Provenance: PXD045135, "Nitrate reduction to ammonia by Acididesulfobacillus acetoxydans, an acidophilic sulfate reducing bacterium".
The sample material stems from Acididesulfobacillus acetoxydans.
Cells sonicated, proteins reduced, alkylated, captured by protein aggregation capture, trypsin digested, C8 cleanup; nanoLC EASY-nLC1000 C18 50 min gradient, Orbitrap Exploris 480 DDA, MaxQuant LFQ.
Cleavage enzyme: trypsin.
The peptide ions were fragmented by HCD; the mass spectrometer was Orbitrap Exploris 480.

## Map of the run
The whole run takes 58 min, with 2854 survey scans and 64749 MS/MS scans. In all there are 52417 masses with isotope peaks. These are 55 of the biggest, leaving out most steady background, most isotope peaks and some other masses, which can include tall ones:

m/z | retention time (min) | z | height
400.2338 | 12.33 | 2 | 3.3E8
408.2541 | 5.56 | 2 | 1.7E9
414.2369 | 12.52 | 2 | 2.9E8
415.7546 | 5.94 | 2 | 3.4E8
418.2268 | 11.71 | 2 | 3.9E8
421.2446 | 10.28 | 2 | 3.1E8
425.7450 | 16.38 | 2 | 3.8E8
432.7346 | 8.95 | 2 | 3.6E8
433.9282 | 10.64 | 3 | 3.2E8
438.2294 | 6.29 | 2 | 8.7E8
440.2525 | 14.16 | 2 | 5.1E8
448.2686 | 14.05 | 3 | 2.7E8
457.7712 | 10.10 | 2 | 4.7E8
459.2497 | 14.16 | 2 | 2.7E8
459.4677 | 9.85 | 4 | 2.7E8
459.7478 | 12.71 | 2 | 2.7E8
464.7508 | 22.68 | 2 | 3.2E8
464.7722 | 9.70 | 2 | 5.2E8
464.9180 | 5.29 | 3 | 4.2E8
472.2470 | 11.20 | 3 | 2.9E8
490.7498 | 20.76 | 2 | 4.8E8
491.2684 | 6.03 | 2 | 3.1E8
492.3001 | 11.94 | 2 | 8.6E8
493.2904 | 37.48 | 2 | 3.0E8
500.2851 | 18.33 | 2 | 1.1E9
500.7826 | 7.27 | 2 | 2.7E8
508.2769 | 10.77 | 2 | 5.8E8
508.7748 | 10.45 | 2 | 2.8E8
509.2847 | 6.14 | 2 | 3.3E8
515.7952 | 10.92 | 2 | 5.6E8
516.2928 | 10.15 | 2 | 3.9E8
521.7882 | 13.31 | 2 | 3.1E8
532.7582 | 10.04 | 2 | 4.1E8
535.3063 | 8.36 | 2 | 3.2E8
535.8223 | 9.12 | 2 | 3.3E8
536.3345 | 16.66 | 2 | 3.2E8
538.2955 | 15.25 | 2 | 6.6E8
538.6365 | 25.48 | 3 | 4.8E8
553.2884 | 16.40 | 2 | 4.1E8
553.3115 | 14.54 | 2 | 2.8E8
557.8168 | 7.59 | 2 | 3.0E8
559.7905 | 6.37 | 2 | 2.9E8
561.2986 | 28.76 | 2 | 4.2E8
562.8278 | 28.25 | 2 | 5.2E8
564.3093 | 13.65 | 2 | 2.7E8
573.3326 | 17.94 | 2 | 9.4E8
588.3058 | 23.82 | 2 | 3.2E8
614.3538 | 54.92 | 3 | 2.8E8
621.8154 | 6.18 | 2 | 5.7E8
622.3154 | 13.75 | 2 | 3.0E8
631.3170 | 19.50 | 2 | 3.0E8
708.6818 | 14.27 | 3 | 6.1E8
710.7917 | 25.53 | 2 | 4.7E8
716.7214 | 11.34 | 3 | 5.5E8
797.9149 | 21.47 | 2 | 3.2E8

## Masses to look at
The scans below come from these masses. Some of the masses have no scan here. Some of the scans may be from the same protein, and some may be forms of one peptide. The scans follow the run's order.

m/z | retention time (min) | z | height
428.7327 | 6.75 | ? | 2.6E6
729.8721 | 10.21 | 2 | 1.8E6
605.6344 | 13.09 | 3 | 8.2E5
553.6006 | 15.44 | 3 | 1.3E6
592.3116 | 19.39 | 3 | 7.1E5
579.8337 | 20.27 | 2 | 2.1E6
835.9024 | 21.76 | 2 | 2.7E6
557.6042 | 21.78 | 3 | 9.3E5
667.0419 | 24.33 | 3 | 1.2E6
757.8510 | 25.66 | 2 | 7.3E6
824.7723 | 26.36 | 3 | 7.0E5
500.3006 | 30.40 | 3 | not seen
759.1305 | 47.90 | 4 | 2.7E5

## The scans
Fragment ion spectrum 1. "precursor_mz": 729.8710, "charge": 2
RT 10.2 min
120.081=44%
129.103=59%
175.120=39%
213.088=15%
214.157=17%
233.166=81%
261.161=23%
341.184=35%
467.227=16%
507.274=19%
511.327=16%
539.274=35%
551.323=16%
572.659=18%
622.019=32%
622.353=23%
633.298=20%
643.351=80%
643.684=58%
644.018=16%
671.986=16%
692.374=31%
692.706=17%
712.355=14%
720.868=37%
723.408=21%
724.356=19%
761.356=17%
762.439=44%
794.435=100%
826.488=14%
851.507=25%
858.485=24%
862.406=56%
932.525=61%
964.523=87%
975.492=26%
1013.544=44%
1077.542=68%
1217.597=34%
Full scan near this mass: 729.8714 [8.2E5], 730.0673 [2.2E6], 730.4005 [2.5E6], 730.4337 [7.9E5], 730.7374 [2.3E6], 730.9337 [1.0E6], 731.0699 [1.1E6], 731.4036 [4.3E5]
Peak annotations:
- 175.120: y1
- 633.298: y5
- 761.356: y6
- 862.406: y7
- 975.492: y8
- 1217.597: y10
- 467.227: b4-NH3
- 214.157: a2
- 720.868: parent-H2O(2+)
Proposed peptide: QLNQLTQSNEQR (confident)
From: DNA recombination RmuC (DEACI_4032, A0A8S0WA76)

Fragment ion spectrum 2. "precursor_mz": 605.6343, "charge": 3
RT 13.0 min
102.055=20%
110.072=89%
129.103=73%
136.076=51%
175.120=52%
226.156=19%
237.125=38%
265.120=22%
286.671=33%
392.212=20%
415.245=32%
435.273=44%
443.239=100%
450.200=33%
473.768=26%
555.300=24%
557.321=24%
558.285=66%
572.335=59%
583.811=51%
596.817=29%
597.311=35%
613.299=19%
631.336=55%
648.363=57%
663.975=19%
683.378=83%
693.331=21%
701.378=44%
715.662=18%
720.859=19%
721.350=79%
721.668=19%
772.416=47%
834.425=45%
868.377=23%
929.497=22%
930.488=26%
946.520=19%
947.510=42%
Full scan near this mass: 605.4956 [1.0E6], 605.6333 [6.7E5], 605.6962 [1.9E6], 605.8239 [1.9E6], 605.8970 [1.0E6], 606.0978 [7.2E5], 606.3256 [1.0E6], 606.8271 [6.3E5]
Peak annotations:
- 834.425: y7
- 947.510: y8
- 558.285: b5
- 721.350: b6
- 868.377: b7
- 129.103: y1-H2O
- 929.497: y8-H2O
- 930.488: y8-NH3
- 102.055: imm. E
- 136.076: imm. Y
Proposed peptide: RQAMAYM(ox)LDEDTVKK (probable)
From: Large ribosomal subunit protein bL17 (rplQ, A0A8S0W6V1)
Probably mixed in: RAGSAPKDQAQDQETHGGATSSAAEHFLR/5 at m/z 605.50, with y1 175.120, y3 435.273, b5 443.239, y4 572.335, y5 701.378, y6 772.416

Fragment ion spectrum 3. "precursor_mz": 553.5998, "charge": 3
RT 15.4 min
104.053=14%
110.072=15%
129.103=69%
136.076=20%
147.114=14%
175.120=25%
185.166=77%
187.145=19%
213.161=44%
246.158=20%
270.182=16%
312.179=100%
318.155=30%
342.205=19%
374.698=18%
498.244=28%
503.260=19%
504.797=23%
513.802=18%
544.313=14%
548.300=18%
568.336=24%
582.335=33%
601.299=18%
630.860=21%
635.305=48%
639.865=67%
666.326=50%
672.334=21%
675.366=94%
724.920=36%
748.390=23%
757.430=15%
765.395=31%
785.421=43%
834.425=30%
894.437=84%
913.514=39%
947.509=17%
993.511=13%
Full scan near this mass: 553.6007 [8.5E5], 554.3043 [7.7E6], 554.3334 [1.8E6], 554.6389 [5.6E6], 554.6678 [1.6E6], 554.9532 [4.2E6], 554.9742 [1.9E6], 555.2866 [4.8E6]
Peak annotations:
- 147.114: y1
- 834.425: y7
- 947.509: y8
- 129.103: y1-H2O
- 104.053: imm. M
- 136.076: imm. Y
Proposed peptide: QAMAYM(ox)LDEDTVKK (unlikely) or QAM(ox)AYMLDEDTVKK (unlikely)
From: Large ribosomal subunit protein bL17 (rplQ, A0A8S0W6V1), if the peptide is right
Probably mixed in: SLREDALKLHADHR/3 at m/z 554.30, with y1 175.120, y2 312.179, y4 498.244, b5 601.299, y5 635.305, b6 672.334, y6 748.390, b7 785.421, b8 913.514

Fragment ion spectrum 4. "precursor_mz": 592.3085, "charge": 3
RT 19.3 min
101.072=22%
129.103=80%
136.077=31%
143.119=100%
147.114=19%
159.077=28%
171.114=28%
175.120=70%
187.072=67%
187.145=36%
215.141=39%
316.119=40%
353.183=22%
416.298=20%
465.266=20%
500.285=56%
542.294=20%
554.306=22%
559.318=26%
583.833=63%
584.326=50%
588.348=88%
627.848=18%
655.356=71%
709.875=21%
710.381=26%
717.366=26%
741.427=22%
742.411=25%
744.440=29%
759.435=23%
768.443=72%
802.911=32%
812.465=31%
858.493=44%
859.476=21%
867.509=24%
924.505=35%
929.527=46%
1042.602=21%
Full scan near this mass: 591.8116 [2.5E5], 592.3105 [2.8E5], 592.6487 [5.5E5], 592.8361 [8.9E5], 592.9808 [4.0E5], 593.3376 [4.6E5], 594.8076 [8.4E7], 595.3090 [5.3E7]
Peak annotations:
- 175.120: y1
- 416.298: y3
- 588.348: y5
- 744.440: y7
- 858.493: y8
- 929.527: y9
- 465.266: y9(2+)
- 1042.602: y10
- 709.875: y13(2+)
- 802.911: y15(2+)
- 171.114: b2
- 627.848: y12-NH3(2+)
- 143.119: a2
- 101.072: imm. Q
- 710.381: y13(2+) 13C
Proposed peptide: GLGEM(ox)QTLANGVGDLKR (probable)
From: DNA recombination RmuC (DEACI_4032, A0A8S0WA76)

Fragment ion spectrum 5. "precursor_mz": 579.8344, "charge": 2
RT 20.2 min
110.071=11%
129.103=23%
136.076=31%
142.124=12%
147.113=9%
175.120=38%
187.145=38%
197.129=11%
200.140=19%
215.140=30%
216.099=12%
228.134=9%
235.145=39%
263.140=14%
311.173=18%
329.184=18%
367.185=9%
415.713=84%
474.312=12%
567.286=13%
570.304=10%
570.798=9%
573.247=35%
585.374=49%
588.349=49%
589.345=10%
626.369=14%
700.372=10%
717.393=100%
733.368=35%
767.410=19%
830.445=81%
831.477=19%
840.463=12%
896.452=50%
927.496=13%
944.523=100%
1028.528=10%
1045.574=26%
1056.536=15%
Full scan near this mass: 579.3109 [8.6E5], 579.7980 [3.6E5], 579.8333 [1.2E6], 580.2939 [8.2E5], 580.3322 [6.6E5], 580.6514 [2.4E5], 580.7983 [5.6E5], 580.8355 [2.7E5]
Peak annotations:
- 175.120: y1
- 474.312: y4
- 588.349: y5
- 717.393: y6
- 944.523: y8
- 1045.574: y9
- 215.140: b2
- 329.184: b3
- 700.372: y6-NH3
- 927.496: y8-NH3
- 197.129: b2-H2O
- 311.173: b3-H2O
- 187.145: a2
- 200.140: internal-NL-CO
- 216.099: internal-TN
- 228.134: internal-NL
Proposed peptide: LTNLENSVIR (confident)
From: DNA recombination RmuC (DEACI_4032, A0A8S0WA76)

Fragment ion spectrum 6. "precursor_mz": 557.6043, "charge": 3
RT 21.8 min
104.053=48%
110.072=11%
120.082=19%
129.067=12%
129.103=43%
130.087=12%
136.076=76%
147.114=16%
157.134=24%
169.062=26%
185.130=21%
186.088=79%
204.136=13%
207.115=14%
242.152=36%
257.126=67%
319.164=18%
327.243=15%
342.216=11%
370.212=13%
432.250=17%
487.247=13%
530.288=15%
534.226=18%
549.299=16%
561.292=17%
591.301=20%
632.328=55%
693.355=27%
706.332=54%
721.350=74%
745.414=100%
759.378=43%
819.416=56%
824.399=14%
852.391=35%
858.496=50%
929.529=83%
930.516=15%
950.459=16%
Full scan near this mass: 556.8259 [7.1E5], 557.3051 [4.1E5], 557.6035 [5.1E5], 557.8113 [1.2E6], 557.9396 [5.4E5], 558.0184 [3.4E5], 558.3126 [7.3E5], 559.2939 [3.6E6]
Peak annotations:
- 147.114: y1
- 591.301: y5
- 706.332: y6
- 819.416: y7
- 950.459: y8
- 487.247: b4
- 721.350: b6
- 852.391: b7
- 129.103: y1-H2O
- 130.087: y1-NH3
- 693.355: a6
- 824.399: a7
- 104.053: imm. M
- 136.076: imm. Y
Proposed peptide: RQAMAYMLDEDTVK (probable)
From: Large ribosomal subunit protein bL17 (rplQ, A0A8S0W6V1)
Probably mixed in: GQAIIAEIDGK/2 at m/z 557.81, with b2 186.088, y2 204.136, b3 257.126, y3 319.164, b4 370.212, y4 432.250, y5 561.292, y6 632.328, y7 745.414, y8 858.496

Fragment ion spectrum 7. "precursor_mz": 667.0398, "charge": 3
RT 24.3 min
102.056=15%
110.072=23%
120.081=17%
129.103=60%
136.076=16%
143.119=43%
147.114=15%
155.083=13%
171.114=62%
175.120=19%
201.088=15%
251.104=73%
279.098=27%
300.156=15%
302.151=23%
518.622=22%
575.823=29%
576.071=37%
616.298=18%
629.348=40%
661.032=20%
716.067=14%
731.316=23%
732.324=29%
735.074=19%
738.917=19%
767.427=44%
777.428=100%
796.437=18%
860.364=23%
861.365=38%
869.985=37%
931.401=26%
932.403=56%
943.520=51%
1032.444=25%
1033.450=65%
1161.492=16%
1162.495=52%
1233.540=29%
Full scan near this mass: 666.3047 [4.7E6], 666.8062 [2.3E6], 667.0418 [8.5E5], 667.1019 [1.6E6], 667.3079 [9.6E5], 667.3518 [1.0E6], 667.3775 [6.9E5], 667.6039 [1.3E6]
Peak annotations:
- 147.114: y1
- 943.520: y16(2+)
- 171.114: b2
- 300.156: b3
- 129.103: y1-H2O
- 143.119: a2
- 661.032: parent-H2O(3+)
- 102.056: imm. E
- 110.072: imm. H
- 120.081: imm. F
Proposed peptide: LGESFKLVSERLEQVHK (probable)
From: DNA recombination RmuC (DEACI_4032, A0A8S0WA76)
Probably mixed in: VAETAEDMFYR/2 at m/z 666.31, with y1 175.120, y5 731.316, y6 860.364, y7 931.401, y8 1032.444, y9 1161.492

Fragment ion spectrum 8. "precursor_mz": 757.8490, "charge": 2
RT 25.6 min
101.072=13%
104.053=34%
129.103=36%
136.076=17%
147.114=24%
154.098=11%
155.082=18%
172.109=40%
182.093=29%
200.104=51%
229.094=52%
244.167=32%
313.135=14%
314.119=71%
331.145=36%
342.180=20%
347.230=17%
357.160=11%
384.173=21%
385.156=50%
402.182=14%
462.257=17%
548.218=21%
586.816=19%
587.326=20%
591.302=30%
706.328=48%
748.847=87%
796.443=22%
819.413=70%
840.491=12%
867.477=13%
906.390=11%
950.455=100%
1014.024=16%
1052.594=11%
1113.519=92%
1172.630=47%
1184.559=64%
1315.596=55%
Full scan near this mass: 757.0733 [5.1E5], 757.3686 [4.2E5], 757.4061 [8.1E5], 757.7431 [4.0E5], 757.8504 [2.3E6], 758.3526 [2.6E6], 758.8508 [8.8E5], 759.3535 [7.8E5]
Compared with scan 6, the neutral mass is about 156.11 Da lighter. Shared peaks include that scan's y1, y5, y6, y7 and y8. Shifted by that mass: scan 6's b4 to 331.145 (b3 here).
Peak annotations:
- 147.114: y1
- 347.230: y3
- 462.257: y4
- 591.302: y5
- 706.328: y6
- 819.413: y7
- 950.455: y8
- 1113.519: y9
- 1184.559: y10
- 1315.596: y11
- 200.104: b2
- 331.145: b3
- 402.182: b4
- 129.103: y1-H2O
- 182.093: b2-H2O
- 313.135: b3-H2O
- 314.119: b3-NH3
- 384.173: b4-H2O
- 385.156: b4-NH3
- 548.218: b5-NH3
- 906.390: b8-H2O
- 101.072: a1
- 172.109: a2
- 748.847: parent-H2O(2+)
- 104.053: imm. M
- 136.076: imm. Y
Proposed peptide: QAMAYMLDEDTVK (confident)
From: Large ribosomal subunit protein bL17 (rplQ, A0A8S0W6V1)

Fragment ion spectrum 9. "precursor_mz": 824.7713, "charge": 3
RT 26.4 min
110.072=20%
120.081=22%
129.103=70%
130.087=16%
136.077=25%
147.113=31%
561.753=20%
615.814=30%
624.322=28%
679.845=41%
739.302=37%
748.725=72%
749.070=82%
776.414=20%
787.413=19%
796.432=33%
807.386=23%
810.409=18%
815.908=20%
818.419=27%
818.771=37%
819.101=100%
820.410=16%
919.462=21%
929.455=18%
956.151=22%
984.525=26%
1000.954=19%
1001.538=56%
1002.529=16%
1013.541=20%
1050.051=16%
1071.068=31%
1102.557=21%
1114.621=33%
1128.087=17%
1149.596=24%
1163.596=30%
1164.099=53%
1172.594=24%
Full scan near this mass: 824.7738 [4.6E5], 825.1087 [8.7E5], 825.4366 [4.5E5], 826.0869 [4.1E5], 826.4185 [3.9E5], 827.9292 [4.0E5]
Peak annotations:
- 147.113: y1
- 1001.538: y9
- 1114.621: y10
- 1102.557: b9
- 615.814: b10(2+)
- 679.845: b11(2+)
- 1013.541: b17(2+)
- 1071.068: b18(2+)
- 1128.087: b19(2+)
- 1163.596: b20(2+)
- 129.103: y1-H2O
- 130.087: y1-NH3
- 984.525: y9-NH3
- 818.771: parent-H2O(3+)
- 819.101: parent-NH3(3+)
- 1164.099: b20(2+) 13C
Proposed peptide: LDKMRETVEQQLGLLRDDNAK (probable)
From: DNA recombination RmuC (DEACI_4032, A0A8S0WA76)

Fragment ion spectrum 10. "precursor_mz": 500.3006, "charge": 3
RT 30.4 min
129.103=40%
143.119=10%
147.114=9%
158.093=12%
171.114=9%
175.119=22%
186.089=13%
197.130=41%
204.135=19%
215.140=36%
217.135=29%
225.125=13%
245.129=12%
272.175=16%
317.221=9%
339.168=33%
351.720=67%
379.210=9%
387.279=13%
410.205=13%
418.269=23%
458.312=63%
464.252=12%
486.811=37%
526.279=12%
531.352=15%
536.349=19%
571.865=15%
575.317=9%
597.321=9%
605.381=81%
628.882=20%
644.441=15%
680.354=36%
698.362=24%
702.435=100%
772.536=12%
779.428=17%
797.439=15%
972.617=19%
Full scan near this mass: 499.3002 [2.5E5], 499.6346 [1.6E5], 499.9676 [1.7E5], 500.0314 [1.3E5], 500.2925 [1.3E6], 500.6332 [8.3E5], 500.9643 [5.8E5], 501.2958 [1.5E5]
Peak annotations:
- 147.114: y1
- 204.135: y2
- 317.221: y3
- 418.269: y4
- 531.352: y5
- 644.441: y6
- 772.536: y7
- 972.617: y9
- 486.811: y9(2+)
- 536.349: y10(2+)
- 571.865: y11(2+)
- 628.882: y12(2+)
- 129.103: y1-H2O
- 225.125: b2-H2O
- 339.168: b3-H2O
- 410.205: b4-H2O
- 215.140: a2
Proposed peptide: ELNAVAEKLITLGK (confident)
From: Large ribosomal subunit protein bL17 (rplQ, A0A8S0W6V1)
Probably mixed in: LGAHFATVPFAVLR/3 at m/z 500.29, with b2 171.114, y1 175.119, b4 379.210, y4 458.312, b5 526.279, b6 597.321, y5 605.381, y6 702.435, b8 797.439

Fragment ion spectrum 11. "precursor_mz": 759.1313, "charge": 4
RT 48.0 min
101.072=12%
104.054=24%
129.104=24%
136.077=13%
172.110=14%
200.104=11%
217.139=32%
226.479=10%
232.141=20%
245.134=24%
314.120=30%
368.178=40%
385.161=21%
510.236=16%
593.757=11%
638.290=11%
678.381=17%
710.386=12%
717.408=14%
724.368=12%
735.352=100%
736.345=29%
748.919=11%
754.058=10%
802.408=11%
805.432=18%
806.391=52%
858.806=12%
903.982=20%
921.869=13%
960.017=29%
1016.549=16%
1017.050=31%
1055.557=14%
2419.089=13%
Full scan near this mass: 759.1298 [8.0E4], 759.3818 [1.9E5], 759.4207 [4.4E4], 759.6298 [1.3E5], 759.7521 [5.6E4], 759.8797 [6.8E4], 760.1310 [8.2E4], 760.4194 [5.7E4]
Peak annotations:
- 232.141: y2
- 510.236: y4
- 638.290: y5
- 735.352: y6
- 368.178: y6(2+)
- 806.391: y7
- 1055.557: y18(2+)
- 200.104: b2
- 314.120: b3-NH3
- 385.161: b4-NH3
- 101.072: a1
- 172.110: a2
- 217.139: internal-ML-CO
- 245.134: internal-ML
- 104.054: imm. M
- 136.077: imm. Y
Proposed peptide: QAMAYMLDEDTVKKLFETIAPQYDGR (probable)
From: Large ribosomal subunit protein bL17 (rplQ, A0A8S0W6V1)

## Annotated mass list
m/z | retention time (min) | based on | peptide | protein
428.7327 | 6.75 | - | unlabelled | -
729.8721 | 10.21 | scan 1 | QLNQLTQSNEQR | DNA recombination RmuC (A0A8S0WA76)
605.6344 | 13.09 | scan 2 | RQAMAYM(ox)LDEDTVKK | rplQ
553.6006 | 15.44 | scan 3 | QAMAYM(ox)LDEDTVKK (only a guess) | rplQ, if the peptide is right
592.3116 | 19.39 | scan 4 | GLGEM(ox)QTLANGVGDLKR | DNA recombination RmuC (A0A8S0WA76)
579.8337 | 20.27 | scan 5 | LTNLENSVIR | DNA recombination RmuC (A0A8S0WA76)
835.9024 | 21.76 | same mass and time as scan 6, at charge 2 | RQAMAYMLDEDTVK | rplQ
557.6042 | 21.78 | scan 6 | RQAMAYMLDEDTVK | rplQ
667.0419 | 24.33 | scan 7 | LGESFKLVSERLEQVHK | DNA recombination RmuC (A0A8S0WA76)
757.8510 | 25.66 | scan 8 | QAMAYMLDEDTVK | rplQ
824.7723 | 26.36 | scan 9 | LDKMRETVEQQLGLLRDDNAK | DNA recombination RmuC (A0A8S0WA76)
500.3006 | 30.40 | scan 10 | ELNAVAEKLITLGK | rplQ
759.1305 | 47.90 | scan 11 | QAMAYMLDEDTVKKLFETIAPQYDGR | rplQ

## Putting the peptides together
- Scans 1, 4, 5, 7 and 9: 5 peptides of DNA recombination RmuC (DEACI_4032, A0A8S0WA76). These scans cover residues 35-44, 92-124 and 145-178 of its 430 residues.
- Scans 2, 6, 8, 10 and 11: 5 peptides of Large ribosomal subunit protein bL17 (rplQ, A0A8S0W6V1). These scans cover residues 39-52 and 60-86 of its 113 residues. Scan 3 may belong here too.